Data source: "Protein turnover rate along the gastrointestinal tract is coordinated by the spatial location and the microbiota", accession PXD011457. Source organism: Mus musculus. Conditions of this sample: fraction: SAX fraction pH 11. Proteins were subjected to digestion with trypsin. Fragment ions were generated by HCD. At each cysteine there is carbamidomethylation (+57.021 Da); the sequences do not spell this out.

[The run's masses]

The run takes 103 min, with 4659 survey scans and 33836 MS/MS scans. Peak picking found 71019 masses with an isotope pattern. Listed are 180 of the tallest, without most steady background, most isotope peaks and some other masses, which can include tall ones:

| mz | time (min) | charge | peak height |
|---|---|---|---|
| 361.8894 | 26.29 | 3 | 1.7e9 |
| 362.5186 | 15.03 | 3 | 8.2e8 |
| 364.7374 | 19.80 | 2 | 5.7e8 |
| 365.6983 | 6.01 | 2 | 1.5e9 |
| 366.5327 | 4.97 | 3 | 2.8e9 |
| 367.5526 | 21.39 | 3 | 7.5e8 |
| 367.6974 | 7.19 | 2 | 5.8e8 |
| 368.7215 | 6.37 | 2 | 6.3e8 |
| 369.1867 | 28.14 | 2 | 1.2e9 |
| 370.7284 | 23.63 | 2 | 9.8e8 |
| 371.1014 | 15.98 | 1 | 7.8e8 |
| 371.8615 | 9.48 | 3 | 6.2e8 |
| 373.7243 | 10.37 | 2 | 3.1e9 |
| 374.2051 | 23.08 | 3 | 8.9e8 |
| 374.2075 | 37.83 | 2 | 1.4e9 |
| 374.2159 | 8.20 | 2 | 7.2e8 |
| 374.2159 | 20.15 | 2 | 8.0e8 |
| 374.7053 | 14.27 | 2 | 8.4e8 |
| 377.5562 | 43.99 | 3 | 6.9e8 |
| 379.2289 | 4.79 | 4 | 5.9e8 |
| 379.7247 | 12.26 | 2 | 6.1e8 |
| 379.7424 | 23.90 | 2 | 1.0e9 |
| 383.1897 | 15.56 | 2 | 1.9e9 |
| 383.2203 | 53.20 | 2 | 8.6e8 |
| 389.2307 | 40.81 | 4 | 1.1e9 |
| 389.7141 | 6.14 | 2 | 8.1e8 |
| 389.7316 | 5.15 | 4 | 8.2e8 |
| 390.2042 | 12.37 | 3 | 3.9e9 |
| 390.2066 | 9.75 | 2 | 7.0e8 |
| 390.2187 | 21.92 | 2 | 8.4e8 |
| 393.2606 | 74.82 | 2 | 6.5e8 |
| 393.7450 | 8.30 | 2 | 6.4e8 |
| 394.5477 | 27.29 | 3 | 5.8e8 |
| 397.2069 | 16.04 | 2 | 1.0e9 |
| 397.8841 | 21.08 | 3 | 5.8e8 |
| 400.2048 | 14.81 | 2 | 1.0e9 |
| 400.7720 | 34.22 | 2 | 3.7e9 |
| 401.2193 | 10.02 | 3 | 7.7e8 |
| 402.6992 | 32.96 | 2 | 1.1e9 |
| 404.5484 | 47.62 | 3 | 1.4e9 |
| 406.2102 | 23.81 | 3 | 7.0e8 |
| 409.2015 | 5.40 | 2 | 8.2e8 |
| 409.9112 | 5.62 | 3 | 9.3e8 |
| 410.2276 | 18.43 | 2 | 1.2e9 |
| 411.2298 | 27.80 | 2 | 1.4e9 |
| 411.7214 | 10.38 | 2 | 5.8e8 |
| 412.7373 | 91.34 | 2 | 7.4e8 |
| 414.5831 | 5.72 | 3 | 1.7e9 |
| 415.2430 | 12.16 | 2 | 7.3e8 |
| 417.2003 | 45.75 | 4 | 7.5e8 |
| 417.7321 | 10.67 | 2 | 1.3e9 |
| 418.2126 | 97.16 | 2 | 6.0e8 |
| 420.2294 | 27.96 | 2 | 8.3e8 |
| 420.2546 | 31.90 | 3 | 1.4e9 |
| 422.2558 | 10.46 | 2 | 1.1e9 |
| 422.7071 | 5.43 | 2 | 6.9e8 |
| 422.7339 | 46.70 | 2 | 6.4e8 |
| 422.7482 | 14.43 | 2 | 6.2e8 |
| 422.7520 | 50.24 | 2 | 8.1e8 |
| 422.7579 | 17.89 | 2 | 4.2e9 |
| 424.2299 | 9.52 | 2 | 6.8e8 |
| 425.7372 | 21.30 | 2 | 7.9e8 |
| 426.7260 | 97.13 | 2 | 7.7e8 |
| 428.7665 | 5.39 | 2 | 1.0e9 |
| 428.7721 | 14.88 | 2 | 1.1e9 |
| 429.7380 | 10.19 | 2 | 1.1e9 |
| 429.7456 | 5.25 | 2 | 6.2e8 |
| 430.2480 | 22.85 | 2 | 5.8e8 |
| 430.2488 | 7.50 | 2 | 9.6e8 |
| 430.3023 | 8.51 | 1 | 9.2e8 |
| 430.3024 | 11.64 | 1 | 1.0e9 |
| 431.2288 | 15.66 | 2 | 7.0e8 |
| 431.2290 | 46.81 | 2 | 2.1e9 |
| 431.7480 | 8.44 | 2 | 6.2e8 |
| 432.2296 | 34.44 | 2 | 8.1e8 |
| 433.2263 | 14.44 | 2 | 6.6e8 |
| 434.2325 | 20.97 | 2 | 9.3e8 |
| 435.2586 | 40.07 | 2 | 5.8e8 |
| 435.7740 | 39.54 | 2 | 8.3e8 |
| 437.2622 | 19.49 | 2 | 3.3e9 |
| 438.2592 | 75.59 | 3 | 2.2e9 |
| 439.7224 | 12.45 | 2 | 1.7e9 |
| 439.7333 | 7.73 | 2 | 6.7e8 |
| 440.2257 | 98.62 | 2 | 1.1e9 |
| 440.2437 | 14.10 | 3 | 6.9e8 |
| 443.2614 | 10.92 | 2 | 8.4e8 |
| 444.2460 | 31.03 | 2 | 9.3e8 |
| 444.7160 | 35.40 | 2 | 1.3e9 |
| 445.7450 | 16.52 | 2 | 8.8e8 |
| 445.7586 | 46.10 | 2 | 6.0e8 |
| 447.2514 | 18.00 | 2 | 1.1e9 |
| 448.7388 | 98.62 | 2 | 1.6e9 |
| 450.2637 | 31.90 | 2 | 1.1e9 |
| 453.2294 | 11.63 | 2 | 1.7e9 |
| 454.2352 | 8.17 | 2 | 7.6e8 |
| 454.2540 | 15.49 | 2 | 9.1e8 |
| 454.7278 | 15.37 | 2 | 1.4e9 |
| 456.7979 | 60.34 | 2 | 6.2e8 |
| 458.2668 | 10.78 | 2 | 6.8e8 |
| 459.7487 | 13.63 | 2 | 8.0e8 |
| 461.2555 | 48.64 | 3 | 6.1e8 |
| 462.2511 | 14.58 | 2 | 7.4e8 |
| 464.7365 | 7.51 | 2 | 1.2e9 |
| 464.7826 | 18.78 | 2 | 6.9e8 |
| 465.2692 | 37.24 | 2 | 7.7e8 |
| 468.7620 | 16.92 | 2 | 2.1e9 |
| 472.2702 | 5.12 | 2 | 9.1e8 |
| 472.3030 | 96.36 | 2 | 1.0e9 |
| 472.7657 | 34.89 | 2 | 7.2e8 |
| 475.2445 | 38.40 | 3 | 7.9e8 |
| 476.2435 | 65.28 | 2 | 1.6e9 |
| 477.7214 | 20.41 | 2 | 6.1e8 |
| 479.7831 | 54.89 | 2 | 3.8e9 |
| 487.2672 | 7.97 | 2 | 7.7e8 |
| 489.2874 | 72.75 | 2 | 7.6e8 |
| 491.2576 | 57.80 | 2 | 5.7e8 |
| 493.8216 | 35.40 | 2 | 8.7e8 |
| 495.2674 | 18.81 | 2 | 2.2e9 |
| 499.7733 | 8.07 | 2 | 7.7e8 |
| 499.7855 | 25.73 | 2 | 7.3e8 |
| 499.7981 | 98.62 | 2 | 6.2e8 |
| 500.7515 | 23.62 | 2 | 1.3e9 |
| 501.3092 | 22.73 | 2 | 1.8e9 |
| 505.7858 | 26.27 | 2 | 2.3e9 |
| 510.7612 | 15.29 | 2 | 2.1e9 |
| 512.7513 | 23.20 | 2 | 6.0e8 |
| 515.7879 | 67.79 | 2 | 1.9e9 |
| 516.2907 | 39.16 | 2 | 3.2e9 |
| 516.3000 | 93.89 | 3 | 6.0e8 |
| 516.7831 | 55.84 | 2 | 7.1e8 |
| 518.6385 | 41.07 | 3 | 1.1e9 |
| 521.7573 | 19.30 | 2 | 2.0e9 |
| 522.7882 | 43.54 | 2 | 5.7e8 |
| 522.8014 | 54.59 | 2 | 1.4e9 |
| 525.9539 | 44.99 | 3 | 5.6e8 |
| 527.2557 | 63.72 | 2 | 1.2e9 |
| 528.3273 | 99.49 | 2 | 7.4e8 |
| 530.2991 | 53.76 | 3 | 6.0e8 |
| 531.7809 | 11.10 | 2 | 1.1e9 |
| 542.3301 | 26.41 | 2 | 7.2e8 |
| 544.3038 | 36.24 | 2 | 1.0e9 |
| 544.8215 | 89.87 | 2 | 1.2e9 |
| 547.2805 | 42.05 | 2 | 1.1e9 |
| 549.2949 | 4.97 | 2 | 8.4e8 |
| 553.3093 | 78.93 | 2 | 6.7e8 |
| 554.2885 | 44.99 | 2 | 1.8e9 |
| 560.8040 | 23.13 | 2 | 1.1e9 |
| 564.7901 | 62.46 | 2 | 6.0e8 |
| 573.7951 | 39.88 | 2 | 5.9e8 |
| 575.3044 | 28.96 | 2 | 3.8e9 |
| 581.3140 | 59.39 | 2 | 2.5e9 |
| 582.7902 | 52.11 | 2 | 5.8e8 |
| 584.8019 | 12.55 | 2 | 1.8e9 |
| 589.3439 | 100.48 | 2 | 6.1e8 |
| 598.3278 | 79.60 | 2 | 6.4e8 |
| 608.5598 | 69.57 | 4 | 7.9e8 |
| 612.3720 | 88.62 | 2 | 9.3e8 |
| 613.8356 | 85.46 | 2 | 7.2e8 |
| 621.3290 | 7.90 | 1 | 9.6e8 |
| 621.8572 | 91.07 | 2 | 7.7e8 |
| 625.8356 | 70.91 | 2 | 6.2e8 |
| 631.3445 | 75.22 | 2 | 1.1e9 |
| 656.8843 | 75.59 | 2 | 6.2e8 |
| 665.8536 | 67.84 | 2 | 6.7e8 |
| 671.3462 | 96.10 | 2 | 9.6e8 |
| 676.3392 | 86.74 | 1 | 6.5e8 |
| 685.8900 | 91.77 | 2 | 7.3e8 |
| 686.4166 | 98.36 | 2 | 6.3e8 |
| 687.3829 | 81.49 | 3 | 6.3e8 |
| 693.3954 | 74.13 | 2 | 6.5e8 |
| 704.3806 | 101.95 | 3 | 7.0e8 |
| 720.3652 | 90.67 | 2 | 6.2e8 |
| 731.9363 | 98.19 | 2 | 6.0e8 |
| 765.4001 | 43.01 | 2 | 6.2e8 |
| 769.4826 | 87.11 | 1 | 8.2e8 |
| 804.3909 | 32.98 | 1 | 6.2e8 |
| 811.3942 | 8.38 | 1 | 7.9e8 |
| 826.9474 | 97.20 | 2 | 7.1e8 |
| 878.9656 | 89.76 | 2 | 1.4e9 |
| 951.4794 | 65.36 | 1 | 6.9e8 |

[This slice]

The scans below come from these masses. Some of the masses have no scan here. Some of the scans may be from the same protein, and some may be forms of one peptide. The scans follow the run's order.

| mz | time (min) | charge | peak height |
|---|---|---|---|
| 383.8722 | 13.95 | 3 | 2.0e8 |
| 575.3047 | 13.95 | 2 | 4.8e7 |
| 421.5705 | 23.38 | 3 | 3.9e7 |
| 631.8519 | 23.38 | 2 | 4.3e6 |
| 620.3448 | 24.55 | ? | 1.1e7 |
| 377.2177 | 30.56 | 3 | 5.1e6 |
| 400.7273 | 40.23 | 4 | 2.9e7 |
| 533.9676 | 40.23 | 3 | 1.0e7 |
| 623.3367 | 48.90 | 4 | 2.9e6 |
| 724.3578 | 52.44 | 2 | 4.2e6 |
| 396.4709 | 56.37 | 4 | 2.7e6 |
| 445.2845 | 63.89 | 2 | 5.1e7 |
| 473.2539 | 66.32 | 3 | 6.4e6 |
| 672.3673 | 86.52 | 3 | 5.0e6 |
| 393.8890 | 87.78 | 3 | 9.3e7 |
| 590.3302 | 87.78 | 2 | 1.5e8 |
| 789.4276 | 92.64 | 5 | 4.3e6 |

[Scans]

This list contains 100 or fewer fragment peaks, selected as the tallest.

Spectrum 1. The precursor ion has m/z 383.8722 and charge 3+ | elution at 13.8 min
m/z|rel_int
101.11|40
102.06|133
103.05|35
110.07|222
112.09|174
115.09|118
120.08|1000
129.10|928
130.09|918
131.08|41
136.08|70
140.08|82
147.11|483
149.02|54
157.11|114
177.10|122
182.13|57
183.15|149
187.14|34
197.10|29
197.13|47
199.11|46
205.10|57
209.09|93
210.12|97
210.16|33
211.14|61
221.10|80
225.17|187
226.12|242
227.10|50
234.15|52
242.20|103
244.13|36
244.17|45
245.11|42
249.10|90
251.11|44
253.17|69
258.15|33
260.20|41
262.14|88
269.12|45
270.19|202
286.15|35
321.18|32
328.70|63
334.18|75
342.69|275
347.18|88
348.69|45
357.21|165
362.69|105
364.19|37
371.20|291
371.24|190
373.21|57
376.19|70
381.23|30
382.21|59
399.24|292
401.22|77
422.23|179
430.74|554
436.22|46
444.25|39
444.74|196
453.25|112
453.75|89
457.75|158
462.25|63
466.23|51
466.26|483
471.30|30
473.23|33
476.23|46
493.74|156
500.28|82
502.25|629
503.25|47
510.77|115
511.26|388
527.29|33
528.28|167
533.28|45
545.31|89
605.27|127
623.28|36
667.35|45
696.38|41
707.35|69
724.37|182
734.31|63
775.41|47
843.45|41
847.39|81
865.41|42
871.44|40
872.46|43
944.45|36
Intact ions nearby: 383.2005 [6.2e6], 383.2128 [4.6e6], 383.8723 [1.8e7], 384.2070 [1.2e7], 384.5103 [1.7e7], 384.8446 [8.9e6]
Top hit: RLEERGFDK
Match confidence: confident
Peaks accounted for: 101.11 K immonium, 102.06 E immonium, 112.09 R-NH3 immonium, 120.08 F immonium, 129.10 y1-H2O, 130.09 y1-NH3, 147.11 y1, 177.10 int GF-CO, 205.10 int GF, 242.20 a2, 244.13 y2-H2O, 245.11 y2-NH3, 253.17 b2-NH3, 262.14 y2, 270.19 b2, 286.15 int ER, 334.18 b5-NH3²⁺, 342.69 b5²⁺, 362.69 b6-NH3²⁺, 371.20 b6²⁺, 371.24 a3, 376.19 y6²⁺, 381.23 b3-H2O, 382.21 b3-NH3, 399.24 b3, 436.22 b7-NH3²⁺, 444.74 b7²⁺, 466.23 y4, 476.23 int RGFD, 493.74 b8-NH3²⁺, 500.28 a4, 502.25 b8²⁺, 528.28 b4, 667.35 b5-NH3, 724.37 b6-NH3, 871.44 b7-NH3

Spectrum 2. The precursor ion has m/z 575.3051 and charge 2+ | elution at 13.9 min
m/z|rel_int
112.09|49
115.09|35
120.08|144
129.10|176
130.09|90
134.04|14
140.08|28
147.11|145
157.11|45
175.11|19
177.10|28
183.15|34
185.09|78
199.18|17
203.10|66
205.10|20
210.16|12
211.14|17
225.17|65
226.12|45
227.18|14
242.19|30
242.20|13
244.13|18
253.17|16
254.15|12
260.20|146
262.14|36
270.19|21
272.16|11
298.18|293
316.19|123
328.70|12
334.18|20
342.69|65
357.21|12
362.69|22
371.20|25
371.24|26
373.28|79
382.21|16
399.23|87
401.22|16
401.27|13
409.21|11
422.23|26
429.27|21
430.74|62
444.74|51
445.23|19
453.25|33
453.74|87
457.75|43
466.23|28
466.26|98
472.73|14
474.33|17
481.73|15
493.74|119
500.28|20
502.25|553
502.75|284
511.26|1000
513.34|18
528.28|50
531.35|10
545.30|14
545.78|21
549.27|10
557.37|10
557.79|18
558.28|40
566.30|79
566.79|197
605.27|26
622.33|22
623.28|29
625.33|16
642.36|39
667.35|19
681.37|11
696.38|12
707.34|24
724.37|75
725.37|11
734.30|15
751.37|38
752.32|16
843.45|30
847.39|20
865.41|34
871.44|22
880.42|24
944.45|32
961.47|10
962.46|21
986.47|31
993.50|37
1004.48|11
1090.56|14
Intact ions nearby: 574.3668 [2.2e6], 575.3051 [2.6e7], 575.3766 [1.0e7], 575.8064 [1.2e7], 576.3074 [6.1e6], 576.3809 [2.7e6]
The same neutral mass as scan 1, at another charge and at about the same time. Recurring here: scan 1's b4, b5²⁺, b6²⁺, b7²⁺, b8²⁺, y1, y2 and y4.
Top hit: RLEERGFDK
Match confidence: confident
Peaks accounted for: 112.09 R-NH3 immonium, 120.08 F immonium, 129.10 y1-H2O, 130.09 y1-NH3, 147.11 y1, 177.10 int GF-CO, 205.10 int GF, 242.20 a2, 244.13 y2-H2O, 253.17 b2-NH3, 262.14 y2, 270.19 b2, 334.18 b5-NH3²⁺, 342.69 b5²⁺, 362.69 b6-NH3²⁺, 371.20 b6²⁺, 371.24 a3, 382.21 b3-NH3, 399.23 b3, 409.21 y3, 444.74 b7²⁺, 466.23 y4, 493.74 b8-NH3²⁺, 500.28 a4, 502.25 b8²⁺, 511.26 b4-NH3, 528.28 b4, 566.30 parent-H2O²⁺, 566.79 parent-NH3²⁺, 622.33 y5, 667.35 b5-NH3, 724.37 b6-NH3, 751.37 y6, 871.44 b7-NH3, 880.42 y7, 986.47 b8-NH3, 993.50 y8

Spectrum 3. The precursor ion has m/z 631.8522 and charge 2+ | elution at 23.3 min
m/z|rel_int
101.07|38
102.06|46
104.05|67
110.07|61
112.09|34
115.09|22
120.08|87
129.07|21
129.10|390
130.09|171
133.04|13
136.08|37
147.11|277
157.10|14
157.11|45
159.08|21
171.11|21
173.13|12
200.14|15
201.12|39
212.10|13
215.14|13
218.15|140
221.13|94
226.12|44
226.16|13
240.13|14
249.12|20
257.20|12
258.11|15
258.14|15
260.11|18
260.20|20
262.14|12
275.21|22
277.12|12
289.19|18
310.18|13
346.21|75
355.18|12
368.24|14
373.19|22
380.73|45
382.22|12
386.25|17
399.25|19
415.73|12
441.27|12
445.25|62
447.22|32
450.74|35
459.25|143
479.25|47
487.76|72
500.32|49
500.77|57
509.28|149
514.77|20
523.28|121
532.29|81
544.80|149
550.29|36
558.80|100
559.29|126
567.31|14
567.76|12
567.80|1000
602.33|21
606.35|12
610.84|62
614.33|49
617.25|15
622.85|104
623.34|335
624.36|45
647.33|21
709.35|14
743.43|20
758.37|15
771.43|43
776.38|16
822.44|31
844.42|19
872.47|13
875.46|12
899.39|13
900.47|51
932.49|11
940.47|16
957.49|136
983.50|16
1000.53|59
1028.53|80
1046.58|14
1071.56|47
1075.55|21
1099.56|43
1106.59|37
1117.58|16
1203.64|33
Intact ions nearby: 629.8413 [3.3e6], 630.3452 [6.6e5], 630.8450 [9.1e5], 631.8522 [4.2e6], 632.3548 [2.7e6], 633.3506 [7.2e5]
Top hit: RQRLSFEGAAK
Match confidence: confident
Peaks accounted for: 101.07 Q immonium, 102.06 E immonium, 112.09 R-NH3 immonium, 120.08 F immonium, 129.07 int GA, 129.10 y1-H2O, 130.09 y1-NH3, 147.11 y1, 200.14 y2-H2O, 201.12 y2-NH3, 218.15 y2, 249.12 int FE-CO, 258.11 int EGA, 277.12 int FE, 289.19 y3, 346.21 y4, 355.18 y7²⁺, 441.27 b3, 450.74 b7-NH3²⁺, 459.25 b7²⁺, 479.25 b8-NH3²⁺, 487.76 b8²⁺, 514.77 b9-NH3²⁺, 523.28 b9²⁺, 544.80 y10-H2O²⁺, 550.29 b10-NH3²⁺, 558.80 b10²⁺, 622.85 parent-H2O²⁺, 623.34 parent-NH3²⁺, 624.36 b5-NH3, 709.35 y7, 771.43 b6-NH3, 822.44 y8, 900.47 b7-NH3, 957.49 b8-NH3, 1028.53 b9-NH3, 1099.56 b10-NH3, 1106.59 y10

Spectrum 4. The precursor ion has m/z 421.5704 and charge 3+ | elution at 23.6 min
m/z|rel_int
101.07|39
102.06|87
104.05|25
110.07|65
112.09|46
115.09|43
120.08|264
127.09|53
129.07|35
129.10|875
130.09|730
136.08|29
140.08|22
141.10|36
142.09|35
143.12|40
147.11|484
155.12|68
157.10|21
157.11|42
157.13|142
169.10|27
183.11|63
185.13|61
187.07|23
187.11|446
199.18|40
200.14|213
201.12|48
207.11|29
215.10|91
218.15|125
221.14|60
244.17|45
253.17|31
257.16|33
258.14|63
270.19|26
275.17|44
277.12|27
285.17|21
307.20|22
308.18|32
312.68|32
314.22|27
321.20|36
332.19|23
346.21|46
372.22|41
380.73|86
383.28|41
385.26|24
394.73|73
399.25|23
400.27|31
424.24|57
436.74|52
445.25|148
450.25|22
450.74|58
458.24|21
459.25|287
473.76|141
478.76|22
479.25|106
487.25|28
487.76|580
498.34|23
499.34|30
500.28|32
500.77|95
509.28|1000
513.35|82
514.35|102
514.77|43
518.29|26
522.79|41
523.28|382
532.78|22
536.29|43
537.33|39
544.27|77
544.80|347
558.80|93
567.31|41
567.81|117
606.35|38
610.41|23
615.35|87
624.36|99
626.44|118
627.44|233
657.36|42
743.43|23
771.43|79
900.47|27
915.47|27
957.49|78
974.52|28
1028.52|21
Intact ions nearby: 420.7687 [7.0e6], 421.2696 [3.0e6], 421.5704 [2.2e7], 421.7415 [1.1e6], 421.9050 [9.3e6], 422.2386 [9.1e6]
Same neutral mass as scan 3, at another charge and at about the same time. The peaks in common include scan 3's b7²⁺, b8²⁺, b9²⁺, b10²⁺, y1, y2 and y4.
Top hit: RQRLSFEGAAK
Match confidence: confident
Peaks accounted for: 101.07 Q immonium, 102.06 E immonium, 112.09 R-NH3 immonium, 120.08 F immonium, 129.07 int GA, 129.10 y1-H2O, 130.09 y1-NH3, 147.11 y1, 187.07 int EG, 200.14 y2-H2O, 201.12 y2-NH3, 218.15 y2, 221.14 b3²⁺, 270.19 int RL, 277.12 int FE, 285.17 b2, 312.68 b5-NH3²⁺, 321.20 b5²⁺, 346.21 y4, 394.73 b6²⁺, 424.24 b3-NH3, 450.25 b7-H2O²⁺, 450.74 b7-NH3²⁺, 459.25 b7²⁺, 478.76 b8-H2O²⁺, 479.25 b8-NH3²⁺, 487.76 b8²⁺, 514.77 b9-NH3²⁺, 523.28 b9²⁺, 537.33 b4-NH3, 544.80 y10-H2O²⁺, 558.80 b10²⁺, 624.36 b5-NH3, 771.43 b6-NH3, 900.47 b7-NH3, 957.49 b8-NH3, 974.52 b8, 1028.52 b9-NH3

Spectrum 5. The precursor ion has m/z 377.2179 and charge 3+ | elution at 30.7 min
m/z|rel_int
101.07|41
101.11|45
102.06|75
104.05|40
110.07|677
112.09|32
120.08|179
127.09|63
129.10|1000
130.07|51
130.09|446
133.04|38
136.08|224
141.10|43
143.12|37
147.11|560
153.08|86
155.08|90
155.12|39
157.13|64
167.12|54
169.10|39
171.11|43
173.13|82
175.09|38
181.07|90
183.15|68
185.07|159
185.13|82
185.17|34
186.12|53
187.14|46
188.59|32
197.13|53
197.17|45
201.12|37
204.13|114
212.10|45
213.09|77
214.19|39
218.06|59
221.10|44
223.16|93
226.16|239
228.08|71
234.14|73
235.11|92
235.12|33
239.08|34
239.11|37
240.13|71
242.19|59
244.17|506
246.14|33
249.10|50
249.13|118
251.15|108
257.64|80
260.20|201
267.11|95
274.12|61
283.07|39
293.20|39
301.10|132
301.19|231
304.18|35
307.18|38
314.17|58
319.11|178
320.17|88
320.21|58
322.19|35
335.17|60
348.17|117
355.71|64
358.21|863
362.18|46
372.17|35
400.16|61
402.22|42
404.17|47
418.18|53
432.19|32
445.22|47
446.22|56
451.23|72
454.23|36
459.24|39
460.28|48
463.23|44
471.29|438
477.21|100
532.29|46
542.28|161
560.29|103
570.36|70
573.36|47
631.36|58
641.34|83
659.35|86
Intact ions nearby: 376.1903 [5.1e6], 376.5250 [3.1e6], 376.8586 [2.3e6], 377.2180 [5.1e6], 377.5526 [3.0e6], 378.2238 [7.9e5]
Top hit: KLCGTVLGGPK
Match confidence: confident
Peaks accounted for: 101.11 a1, 129.10 y1-H2O, 130.09 y1-NH3, 133.04 C(cam) immonium, 147.11 y1, 212.10 int GGP, 214.19 a2, 226.16 y2-H2O, 242.19 b2, 244.17 y2, 301.10 int CGT-H2O, 301.19 y3, 319.11 int CGT, 355.71 y8-H2O²⁺, 358.21 y4, 402.22 b3, 418.18 int CGTV, 432.19 int LCGT, 459.24 b4, 471.29 y5, 532.29 a5, 542.28 b5-H2O, 560.29 b5, 570.36 y6, 631.36 a6, 641.34 b6-H2O, 659.35 b6

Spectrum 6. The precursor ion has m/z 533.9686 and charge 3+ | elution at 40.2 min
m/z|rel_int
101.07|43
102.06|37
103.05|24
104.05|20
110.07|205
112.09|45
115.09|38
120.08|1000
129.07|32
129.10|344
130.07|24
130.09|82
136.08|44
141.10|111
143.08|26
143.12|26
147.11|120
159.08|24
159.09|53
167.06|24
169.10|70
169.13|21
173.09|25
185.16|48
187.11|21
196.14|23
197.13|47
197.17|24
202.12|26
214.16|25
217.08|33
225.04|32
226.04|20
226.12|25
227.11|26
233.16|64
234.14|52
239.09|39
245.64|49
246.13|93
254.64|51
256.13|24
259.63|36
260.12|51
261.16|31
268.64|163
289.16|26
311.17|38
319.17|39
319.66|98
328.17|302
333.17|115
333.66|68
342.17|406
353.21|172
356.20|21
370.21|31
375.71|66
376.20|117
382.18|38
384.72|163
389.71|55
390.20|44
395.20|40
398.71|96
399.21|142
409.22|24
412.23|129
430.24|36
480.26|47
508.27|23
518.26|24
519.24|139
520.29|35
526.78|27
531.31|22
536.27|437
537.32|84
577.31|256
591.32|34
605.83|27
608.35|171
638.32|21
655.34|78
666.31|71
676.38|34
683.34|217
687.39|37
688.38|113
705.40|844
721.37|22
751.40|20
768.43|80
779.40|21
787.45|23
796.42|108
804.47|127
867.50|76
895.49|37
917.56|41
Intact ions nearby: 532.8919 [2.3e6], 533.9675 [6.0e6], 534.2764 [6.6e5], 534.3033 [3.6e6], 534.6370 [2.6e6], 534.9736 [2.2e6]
Top hit: QNRHFIVPASRFK
Match confidence: confident
Peaks accounted for: 101.07 a1, 110.07 H immonium, 112.09 R-NH3 immonium, 120.08 F immonium, 129.10 y1-H2O, 130.09 y1-NH3, 141.10 int PA-CO, 147.11 y1, 159.08 int AS, 169.10 int PA, 169.13 int VP-CO, 197.13 int VP, 233.16 int FI-CO, 256.13 int PAS, 259.63 b4-H2O²⁺, 260.12 b4-NH3²⁺, 261.16 int FI, 268.64 b4²⁺, 333.17 b5-H2O²⁺, 333.66 b5-NH3²⁺, 342.17 b5²⁺, 353.21 y6²⁺, 382.18 b3-NH3, 389.71 b6-H2O²⁺, 390.20 b6-NH3²⁺, 398.71 b6²⁺, 399.21 b3, 412.23 int PASR, 508.27 a4, 518.26 b4-H2O, 519.24 b4-NH3, 520.29 y4-NH3, 536.27 b4, 537.32 y4, 591.32 y5-NH3, 608.35 y5, 655.34 a5, 666.31 b5-NH3, 683.34 b5, 687.39 y6-H2O, 688.38 y6-NH3, 705.40 y6, 768.43 a6, 779.40 b6-NH3, 787.45 y7-NH3, 796.42 b6, 804.47 y7, 867.50 a7, 895.49 b7, 917.56 y8

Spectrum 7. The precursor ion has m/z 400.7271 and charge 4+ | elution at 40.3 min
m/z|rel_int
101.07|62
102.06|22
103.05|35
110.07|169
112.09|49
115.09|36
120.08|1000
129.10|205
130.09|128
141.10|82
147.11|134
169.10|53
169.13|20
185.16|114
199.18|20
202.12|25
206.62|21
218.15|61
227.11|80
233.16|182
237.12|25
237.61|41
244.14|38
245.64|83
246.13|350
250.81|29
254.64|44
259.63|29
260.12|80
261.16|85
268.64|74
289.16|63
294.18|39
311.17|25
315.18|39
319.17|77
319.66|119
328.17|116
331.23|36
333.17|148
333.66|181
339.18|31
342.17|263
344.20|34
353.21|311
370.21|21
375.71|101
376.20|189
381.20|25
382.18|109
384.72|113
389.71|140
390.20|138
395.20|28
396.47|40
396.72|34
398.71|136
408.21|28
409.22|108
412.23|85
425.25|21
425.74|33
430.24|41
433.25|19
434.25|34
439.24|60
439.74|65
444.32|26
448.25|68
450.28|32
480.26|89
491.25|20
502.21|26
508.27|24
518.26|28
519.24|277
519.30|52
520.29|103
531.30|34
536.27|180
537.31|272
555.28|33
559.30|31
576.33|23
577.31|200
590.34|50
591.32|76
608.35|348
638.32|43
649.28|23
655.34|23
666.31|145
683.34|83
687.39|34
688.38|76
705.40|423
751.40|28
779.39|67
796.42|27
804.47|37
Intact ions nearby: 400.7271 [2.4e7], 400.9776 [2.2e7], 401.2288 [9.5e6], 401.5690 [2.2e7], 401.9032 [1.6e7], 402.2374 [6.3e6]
Same neutral mass as scan 6, at another charge and at about the same time. Shared peaks include that scan's b6, b6²⁺, y1, y4, y5, y6, y6²⁺ and y7.
Top hit: QNRHFIVPASRFK
Match confidence: confident
Peaks accounted for: 101.07 a1, 110.07 H immonium, 112.09 R-NH3 immonium, 120.08 F immonium, 129.10 y1-H2O, 130.09 y1-NH3, 141.10 int PA-CO, 147.11 y1, 169.10 int PA, 233.16 int FI-CO, 244.14 int SR, 259.63 b4-H2O²⁺, 260.12 b4-NH3²⁺, 261.16 int FI, 268.64 b4²⁺, 294.18 y2, 315.18 int ASR, 333.17 b5-H2O²⁺, 333.66 b5-NH3²⁺, 342.17 b5²⁺, 344.20 y6-H2O²⁺, 353.21 y6²⁺, 381.20 b3-H2O, 382.18 b3-NH3, 389.71 b6-H2O²⁺, 390.20 b6-NH3²⁺, 396.47 parent-NH3⁴⁺, 396.72 parent-NH3⁴⁺+i, 398.71 b6²⁺, 408.21 int NRH, 412.23 int PASR, 433.25 y3-NH3, 439.24 b7-H2O²⁺, 439.74 b7-NH3²⁺, 448.25 b7²⁺, 450.28 y3, 508.27 a4, 518.26 b4-H2O, 519.24 b4-NH3, 519.30 y4-H2O, 520.29 y4-NH3, 536.27 b4, 537.31 y4, 555.28 int NRHF, 559.30 int PASRF, 590.34 y5-H2O, 591.32 y5-NH3, 608.35 y5, 655.34 a5, 666.31 b5-NH3, 683.34 b5, 687.39 y6-H2O, 688.38 y6-NH3, 705.40 y6, 779.39 b6-NH3, 796.42 b6, 804.47 y7

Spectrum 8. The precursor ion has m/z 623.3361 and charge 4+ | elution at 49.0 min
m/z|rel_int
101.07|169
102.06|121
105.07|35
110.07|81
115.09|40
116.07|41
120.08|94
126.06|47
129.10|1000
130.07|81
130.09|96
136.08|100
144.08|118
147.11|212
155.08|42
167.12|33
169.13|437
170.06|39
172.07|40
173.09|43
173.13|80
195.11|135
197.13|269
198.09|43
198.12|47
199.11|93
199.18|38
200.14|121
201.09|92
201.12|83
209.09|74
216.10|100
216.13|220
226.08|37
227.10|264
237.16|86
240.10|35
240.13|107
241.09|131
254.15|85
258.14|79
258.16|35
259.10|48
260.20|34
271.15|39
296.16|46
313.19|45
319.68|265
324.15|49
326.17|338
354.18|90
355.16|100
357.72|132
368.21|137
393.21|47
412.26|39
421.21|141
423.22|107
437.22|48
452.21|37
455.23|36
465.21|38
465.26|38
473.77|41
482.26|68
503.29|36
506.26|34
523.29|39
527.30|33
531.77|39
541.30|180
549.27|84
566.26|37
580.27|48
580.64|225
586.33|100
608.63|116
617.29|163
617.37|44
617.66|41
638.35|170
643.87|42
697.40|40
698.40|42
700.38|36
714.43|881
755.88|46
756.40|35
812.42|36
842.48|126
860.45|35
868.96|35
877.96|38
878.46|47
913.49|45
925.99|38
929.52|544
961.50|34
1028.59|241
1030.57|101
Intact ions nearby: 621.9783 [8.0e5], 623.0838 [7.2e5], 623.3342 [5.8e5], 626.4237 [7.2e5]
Top hit: SKPVEPPPEQNGSIVSQPNSRLK at M+2
Match confidence: confident
Peaks accounted for: 101.07 Q immonium, 102.06 E immonium, 129.10 y1-H2O, 130.09 y1-NH3, 147.11 y1, 198.12 b2-H2O, 199.11 b2-NH3, 200.14 y3-NH3²⁺, 216.13 b2, 240.13 int GSI-H2O, 241.09 int NGS-H2O, 258.14 int GSI, 259.10 int NGS, 260.20 y2, 271.15 b5²⁺, 296.16 b3-NH3, 313.19 b3, 319.68 b6²⁺, 324.15 int EPP, 326.17 int PVE, 355.16 int PEQ, 357.72 y6²⁺, 368.21 b7²⁺, 412.26 b4, 421.21 int EPPP, 423.22 int PVEP, 452.21 int PPEQ, 455.23 int PNSR, 465.26 y8²⁺, 523.29 b5-H2O, 541.30 b5, 549.27 int PPPEQ, 566.26 int PPEQN, 617.37 y5, 617.66 y17³⁺, 638.35 b6, 697.40 y6-NH3, 698.40 y6-NH3+i, 700.38 y13²⁺, 714.43 y6, 842.48 y7, 868.96 y16-NH3²⁺, 925.99 y17²⁺, 929.52 y8, 961.50 b9, 1028.59 y9

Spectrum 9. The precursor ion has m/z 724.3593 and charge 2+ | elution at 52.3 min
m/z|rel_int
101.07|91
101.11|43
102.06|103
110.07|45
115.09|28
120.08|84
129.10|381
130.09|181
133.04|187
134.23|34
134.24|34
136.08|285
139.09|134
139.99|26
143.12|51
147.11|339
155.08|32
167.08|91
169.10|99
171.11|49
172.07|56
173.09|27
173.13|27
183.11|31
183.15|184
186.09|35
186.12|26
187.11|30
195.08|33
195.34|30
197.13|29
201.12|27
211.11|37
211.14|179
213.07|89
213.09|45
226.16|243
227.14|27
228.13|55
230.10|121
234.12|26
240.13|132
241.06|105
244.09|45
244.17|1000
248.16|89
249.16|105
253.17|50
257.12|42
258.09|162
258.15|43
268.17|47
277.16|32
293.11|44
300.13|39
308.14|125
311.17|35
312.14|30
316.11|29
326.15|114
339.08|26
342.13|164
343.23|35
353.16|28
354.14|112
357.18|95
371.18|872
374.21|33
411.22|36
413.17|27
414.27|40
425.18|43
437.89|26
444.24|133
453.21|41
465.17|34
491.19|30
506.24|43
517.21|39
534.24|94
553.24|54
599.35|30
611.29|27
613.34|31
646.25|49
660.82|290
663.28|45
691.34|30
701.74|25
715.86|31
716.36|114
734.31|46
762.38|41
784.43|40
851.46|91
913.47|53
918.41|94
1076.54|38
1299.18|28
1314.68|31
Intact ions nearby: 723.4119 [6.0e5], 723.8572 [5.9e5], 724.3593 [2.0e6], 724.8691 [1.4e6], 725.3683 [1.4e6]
Top hit: unidentified

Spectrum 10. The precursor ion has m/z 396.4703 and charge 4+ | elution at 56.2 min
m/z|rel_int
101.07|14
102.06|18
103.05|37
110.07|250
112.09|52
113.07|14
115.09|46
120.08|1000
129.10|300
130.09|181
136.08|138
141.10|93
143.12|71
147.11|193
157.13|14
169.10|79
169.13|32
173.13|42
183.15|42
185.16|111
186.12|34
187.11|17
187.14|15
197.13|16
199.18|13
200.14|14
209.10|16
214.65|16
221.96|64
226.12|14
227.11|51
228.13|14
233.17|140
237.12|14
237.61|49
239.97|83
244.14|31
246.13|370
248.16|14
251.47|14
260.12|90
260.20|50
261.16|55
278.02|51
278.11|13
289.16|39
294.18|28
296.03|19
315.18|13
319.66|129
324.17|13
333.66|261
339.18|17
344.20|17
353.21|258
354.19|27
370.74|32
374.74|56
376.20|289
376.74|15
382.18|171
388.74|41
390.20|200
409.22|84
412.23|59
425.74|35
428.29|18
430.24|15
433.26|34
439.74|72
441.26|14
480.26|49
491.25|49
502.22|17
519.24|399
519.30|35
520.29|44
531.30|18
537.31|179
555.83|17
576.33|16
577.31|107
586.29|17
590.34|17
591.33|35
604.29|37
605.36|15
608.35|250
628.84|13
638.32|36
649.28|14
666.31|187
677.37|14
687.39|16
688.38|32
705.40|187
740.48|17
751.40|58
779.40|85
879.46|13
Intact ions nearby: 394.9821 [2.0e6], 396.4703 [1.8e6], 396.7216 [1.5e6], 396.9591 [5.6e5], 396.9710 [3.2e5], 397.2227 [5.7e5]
Against scan 7, the neutral mass is about 17.03 Da lighter. Shared peaks include that scan's y1, y2, y4, y5, y6 and y6²⁺. Moved by the same mass, divided by the ion's charge: that scan's b4 to 519.24, b4²⁺ to 260.12, b5 to 666.31, b5²⁺ to 333.66, b6 to 779.40.
Top hit: [-17.0265]-QNRHFIVPASRFK
Match confidence: confident
Peaks accounted for: 101.07 Q immonium, 110.07 H immonium, 112.09 R-NH3 immonium, 120.08 F immonium, 129.10 y1-H2O, 130.09 y1-NH3, 141.10 int PA-CO, 147.11 y1, 169.10 int PA, 169.13 int VP-CO, 197.13 int VP, 233.17 int FI-CO, 244.14 int SR, 260.12 b4²⁺, 261.16 int FI, 294.18 y2, 315.18 int ASR, 333.66 b5²⁺, 344.20 y6-H2O²⁺, 353.21 y6²⁺, 354.19 a3, 382.18 b3, 390.20 b6²⁺, 412.23 int PASR, 433.26 y3-NH3, 439.74 b7²⁺, 491.25 a4, 502.22 b4-NH3, 519.24 b4, 519.30 y4-H2O, 520.29 y4-NH3, 537.31 y4, 590.34 y5-H2O, 591.33 y5-NH3, 608.35 y5, 638.32 a5, 649.28 b5-NH3, 666.31 b5, 687.39 y6-H2O, 688.38 y6-NH3, 705.40 y6, 751.40 a6, 779.40 b6

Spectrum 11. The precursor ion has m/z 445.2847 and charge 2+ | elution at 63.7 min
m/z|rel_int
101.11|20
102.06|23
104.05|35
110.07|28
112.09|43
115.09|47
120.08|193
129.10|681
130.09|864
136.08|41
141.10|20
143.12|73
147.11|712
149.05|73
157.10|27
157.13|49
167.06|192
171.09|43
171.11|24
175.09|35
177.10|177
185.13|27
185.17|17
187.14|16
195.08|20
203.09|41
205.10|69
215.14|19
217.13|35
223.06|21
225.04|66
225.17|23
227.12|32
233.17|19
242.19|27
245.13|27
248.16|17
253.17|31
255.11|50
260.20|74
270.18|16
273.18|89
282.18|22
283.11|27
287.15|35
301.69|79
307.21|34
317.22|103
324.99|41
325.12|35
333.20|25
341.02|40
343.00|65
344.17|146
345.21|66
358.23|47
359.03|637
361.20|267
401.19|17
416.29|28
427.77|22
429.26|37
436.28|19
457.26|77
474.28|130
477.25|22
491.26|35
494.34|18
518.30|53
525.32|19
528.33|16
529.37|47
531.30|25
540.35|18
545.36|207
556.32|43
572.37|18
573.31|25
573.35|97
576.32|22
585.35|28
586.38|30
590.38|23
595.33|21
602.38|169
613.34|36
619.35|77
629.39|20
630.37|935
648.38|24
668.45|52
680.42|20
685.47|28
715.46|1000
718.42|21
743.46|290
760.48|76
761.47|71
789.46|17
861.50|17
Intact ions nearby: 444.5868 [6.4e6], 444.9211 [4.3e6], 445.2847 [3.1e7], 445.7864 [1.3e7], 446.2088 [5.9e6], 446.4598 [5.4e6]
Top hit: GFRLVGLK
Match confidence: confident
Peaks accounted for: 101.11 K immonium, 112.09 R-NH3 immonium, 120.08 F immonium, 129.10 y1-H2O, 130.09 y1-NH3, 143.12 int GL-CO, 147.11 y1, 157.10 int VG, 171.11 int GL, 177.10 a2, 205.10 b2, 242.19 y2-H2O, 260.20 y2, 270.18 int LVG, 317.22 y3, 333.20 a3, 344.17 b3-NH3, 361.20 b3, 416.29 y4, 436.28 parent-H2O²⁺, 457.26 b4-NH3, 474.28 b4, 529.37 y5, 545.36 a5, 556.32 b5-NH3, 573.35 b5, 602.38 a6, 613.34 b6-NH3, 630.37 b6, 668.45 y6-NH3, 685.47 y6, 715.46 a7, 743.46 b7
Another precursor seems to contribute: NPFLAAVTTNRK (3+, m/z 444.59): 518.30 y4, 619.35 y5, 718.42 y6, 789.46 y7

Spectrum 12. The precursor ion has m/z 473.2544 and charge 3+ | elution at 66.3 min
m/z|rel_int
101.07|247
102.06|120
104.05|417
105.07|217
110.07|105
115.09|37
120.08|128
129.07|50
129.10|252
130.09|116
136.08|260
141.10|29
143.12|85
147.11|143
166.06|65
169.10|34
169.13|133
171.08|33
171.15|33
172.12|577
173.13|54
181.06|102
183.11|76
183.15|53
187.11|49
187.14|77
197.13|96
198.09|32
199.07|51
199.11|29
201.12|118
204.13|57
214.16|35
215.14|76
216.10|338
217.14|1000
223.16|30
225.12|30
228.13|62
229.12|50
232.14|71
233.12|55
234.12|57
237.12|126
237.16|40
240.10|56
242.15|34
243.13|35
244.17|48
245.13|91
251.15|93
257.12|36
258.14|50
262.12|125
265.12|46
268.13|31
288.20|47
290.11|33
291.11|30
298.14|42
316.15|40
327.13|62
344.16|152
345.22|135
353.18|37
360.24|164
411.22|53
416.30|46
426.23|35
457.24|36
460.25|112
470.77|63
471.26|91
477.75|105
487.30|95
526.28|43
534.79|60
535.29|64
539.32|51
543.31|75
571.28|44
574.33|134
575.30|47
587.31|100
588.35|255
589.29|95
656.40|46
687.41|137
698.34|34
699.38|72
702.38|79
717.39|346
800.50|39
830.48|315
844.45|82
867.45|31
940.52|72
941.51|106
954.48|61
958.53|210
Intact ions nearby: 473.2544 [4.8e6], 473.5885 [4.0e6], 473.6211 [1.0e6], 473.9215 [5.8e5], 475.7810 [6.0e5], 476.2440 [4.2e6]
Top hit: MISQQLEDLGRK
Match confidence: confident
Peaks accounted for: 101.07 Q immonium, 102.06 E immonium, 104.05 M immonium, 129.10 y1-H2O, 130.09 y1-NH3, 147.11 y1, 217.14 a2, 237.16 y4²⁺, 245.13 b2, 344.16 int SQQ, 360.24 y3, 457.24 int ISQQ, 470.77 y8-H2O²⁺, 471.26 y8-NH3²⁺, 534.79 y9-H2O²⁺, 535.29 y9-NH3²⁺, 587.31 y10²⁺, 588.35 y5, 699.38 y6-H2O, 717.39 y6, 830.48 y7, 940.52 y8-H2O, 941.51 y8-NH3, 958.53 y8

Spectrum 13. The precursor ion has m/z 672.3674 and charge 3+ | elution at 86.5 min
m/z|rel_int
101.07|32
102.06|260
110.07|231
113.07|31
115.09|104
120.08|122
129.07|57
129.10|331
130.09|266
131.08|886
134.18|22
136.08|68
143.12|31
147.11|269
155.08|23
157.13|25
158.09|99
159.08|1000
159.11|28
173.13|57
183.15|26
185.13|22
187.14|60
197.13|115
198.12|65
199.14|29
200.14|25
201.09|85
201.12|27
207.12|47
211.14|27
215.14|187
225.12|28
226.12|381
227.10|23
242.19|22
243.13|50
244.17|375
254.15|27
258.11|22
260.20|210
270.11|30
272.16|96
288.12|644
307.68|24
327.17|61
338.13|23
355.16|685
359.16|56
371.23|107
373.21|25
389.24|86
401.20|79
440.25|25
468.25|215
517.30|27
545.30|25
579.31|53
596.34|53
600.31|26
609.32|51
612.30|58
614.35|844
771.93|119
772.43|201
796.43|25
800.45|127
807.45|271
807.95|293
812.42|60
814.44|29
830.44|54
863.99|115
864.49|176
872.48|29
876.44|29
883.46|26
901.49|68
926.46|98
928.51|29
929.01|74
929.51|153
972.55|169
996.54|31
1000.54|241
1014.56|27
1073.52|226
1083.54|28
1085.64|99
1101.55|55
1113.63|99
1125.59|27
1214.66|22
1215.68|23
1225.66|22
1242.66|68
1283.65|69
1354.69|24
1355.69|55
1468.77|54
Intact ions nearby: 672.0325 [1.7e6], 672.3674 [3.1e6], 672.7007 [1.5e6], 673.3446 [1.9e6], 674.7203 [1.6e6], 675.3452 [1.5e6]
Top hit: SAEIAGVRSETISVPQEIK at M+1
Match confidence: confident
Peaks accounted for: 101.07 Q immonium, 102.06 E immonium, 129.07 int AG, 129.10 y1-H2O, 130.09 y1-NH3, 131.08 a2, 147.11 y1, 157.13 int IA-CO, 159.08 b2, 173.13 int IS-CO, 185.13 int IA, 187.14 int TI-CO, 197.13 int VP, 198.12 int PQ-CO, 201.09 int AE, 201.12 int IS, 215.14 int TI, 225.12 int EI-H2O, 226.12 int PQ, 242.19 y2-H2O, 243.13 int EI, 258.11 int QE, 260.20 y2, 270.11 b3-H2O, 288.12 b3, 307.68 y5²⁺, 355.16 int PQE, 371.23 y3-H2O, 373.21 a4, 389.24 y3, 401.20 b4, 468.25 int PQEI, 517.30 y4, 596.34 y5-H2O, 614.35 y5, 771.93 y14²⁺, 772.43 y14²⁺+i, 800.45 y7, 807.45 y15²⁺, 807.95 y15²⁺+i, 863.99 y16²⁺, 864.49 y16²⁺+i, 928.51 y17²⁺, 929.01 y17²⁺+i, 929.51 y17²⁺+2i, 1083.54 b11-H2O, 1101.55 b11, 1283.65 b13-H2O

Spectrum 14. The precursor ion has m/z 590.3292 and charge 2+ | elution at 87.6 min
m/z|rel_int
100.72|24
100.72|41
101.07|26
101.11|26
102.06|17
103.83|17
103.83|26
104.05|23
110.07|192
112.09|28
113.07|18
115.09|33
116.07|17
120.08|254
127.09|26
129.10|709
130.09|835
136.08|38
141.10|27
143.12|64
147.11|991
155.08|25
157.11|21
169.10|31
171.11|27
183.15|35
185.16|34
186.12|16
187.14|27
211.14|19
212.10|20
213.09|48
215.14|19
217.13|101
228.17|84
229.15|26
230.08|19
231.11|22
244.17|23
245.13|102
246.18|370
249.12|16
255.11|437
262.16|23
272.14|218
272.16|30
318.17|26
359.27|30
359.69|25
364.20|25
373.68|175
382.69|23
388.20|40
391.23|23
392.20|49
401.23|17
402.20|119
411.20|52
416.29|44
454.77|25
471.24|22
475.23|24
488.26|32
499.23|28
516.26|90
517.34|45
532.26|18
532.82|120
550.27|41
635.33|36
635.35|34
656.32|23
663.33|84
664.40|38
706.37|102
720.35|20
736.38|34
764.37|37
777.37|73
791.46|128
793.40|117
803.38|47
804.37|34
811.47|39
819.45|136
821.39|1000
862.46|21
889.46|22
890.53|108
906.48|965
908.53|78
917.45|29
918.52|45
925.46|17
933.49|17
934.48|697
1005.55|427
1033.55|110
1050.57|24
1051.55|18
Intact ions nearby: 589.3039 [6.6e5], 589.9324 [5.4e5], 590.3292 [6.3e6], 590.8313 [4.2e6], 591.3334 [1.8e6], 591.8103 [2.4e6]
Top hit: DRPFFTGLVK
Match confidence: confident
Peaks accounted for: 101.11 K immonium, 112.09 R-NH3 immonium, 120.08 F immonium, 129.10 y1-H2O, 130.09 y1-NH3, 143.12 int GL-CO, 147.11 y1, 171.11 int GL, 217.13 int PF-CO, 228.17 y2-H2O, 229.15 y2-NH3, 231.11 int FT-H2O, 245.13 int PF, 246.18 y2, 249.12 int FT, 255.11 b2-NH3, 272.14 b2, 272.16 int TGL, 359.27 y3, 373.68 b6-H2O²⁺, 382.69 b6²⁺, 392.20 int PFF, 401.23 int RPF, 402.20 b7-H2O²⁺, 411.20 b7²⁺, 416.29 y4, 454.77 y8²⁺, 488.26 a4, 499.23 b4-NH3, 516.26 b4, 517.34 y5, 532.82 y9²⁺, 550.27 int PFFTG, 635.33 a5, 663.33 b5, 664.40 y6, 736.38 a6, 764.37 b6, 793.40 a7, 803.38 b7-H2O, 804.37 b7-NH3, 811.47 y7, 821.39 b7, 906.48 a8, 908.53 y8, 917.45 b8-NH3, 934.48 b8, 1005.55 a9, 1033.55 b9

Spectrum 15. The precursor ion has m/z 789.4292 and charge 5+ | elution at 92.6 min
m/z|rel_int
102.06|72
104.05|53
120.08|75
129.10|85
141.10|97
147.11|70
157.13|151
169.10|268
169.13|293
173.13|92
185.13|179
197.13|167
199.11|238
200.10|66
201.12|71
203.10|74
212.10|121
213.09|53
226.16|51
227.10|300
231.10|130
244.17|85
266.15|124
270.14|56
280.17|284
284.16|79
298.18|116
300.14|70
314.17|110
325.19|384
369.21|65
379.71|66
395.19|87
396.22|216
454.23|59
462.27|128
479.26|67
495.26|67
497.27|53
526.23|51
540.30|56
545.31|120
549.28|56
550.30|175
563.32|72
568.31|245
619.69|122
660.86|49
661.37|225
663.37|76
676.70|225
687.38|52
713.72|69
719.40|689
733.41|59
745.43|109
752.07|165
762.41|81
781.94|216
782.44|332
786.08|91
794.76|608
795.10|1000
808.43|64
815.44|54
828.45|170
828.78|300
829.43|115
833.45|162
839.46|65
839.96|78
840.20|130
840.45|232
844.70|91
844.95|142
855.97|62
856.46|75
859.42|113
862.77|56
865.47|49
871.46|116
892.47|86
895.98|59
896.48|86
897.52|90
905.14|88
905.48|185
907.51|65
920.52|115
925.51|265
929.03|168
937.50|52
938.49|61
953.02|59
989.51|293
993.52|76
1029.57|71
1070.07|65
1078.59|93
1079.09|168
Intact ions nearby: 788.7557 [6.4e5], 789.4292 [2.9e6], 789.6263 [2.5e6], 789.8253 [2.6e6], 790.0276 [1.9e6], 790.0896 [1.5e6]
Top hit: TAPVQAPPAPVTVTETPEPAMPSGVYRPPGARLTTTRK at M+1
Match confidence: fairly confident
Peaks accounted for: 102.06 E immonium, 104.05 M immonium, 129.10 y1-H2O, 147.11 y1, 266.15 int APP, 270.14 b3, 280.17 int PVT-H2O, 298.18 int PVT, 300.14 int PAM, 325.19 int PVQ, 369.21 b4, 395.19 int PEPA, 396.22 int APVQ, 462.27 int PPAPV, 479.26 b5-H2O, 497.27 b5, 526.23 int PEPAM, 550.30 b6-H2O, 563.32 int PPAPVT, 568.31 b6, 619.69 y17³⁺, 663.37 y18³⁺, 719.40 y20³⁺, 762.41 b8, 794.76 y22³⁺, 795.10 y22³⁺+i, 815.44 b9-H2O, 828.45 y23³⁺, 828.78 y23³⁺+i, 833.45 b9, 871.46 y24³⁺, 905.14 y25³⁺, 905.48 y25³⁺+i, 920.52 y17-NH3²⁺, 929.03 y17²⁺, 1029.57 b11, 1070.07 y20-NH3²⁺, 1078.59 y20²⁺, 1079.09 y20²⁺+i

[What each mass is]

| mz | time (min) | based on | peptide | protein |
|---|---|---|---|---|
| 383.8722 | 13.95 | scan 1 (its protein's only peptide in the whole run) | RLEERGFDK | Banf1 (rests on one peptide) |
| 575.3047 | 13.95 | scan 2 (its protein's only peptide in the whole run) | RLEERGFDK | Banf1 (rests on one peptide) |
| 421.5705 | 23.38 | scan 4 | RQRLSFEGAAK | Cenpv |
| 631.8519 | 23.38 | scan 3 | RQRLSFEGAAK | Cenpv |
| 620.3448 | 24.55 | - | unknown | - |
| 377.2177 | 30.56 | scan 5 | KLCGTVLGGPK | Ctsb |
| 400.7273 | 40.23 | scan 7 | QNRHFIVPASRFK | Cenpv |
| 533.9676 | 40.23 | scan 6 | QNRHFIVPASRFK | Cenpv |
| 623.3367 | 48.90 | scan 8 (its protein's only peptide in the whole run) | SKPVEPPPEQNGSIVSQPNSRLK at M+2 | Snap29 (rests on one peptide) |
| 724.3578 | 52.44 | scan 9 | unknown | - |
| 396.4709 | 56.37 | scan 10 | [-17.0265]-QNRHFIVPASRFK | Cenpv |
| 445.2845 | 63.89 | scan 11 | GFRLVGLK | Nme1nme2 |
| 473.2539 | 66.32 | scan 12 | MISQQLEDLGRK | Utrn |
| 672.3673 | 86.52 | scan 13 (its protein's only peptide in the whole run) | SAEIAGVRSETISVPQEIK at M+1 | Mocs2 (rests on one peptide) |
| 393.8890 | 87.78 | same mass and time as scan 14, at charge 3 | DRPFFTGLVK | Nme1nme2 |
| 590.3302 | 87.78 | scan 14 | DRPFFTGLVK | Nme1nme2 |
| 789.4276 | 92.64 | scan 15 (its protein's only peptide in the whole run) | TAPVQAPPAPVTVTETPEPAMPSGVYRPPGARLTTTRK at M+1 | Cdv3 (rests on one peptide) |

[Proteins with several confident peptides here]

- Scans 3, 4, 6, 7 and 10: 2 peptides of Centromere protein V (Cenpv, Q9CXS4). These scans cover residues 101-111 and 158-170 of its 252 residues.
- Scans 11 and 14: 2 peptides of Nucleoside diphosphate kinase (Nme1nme2, E9PZF0). These scans cover residues 32-39 and 57-66 of its 267 residues.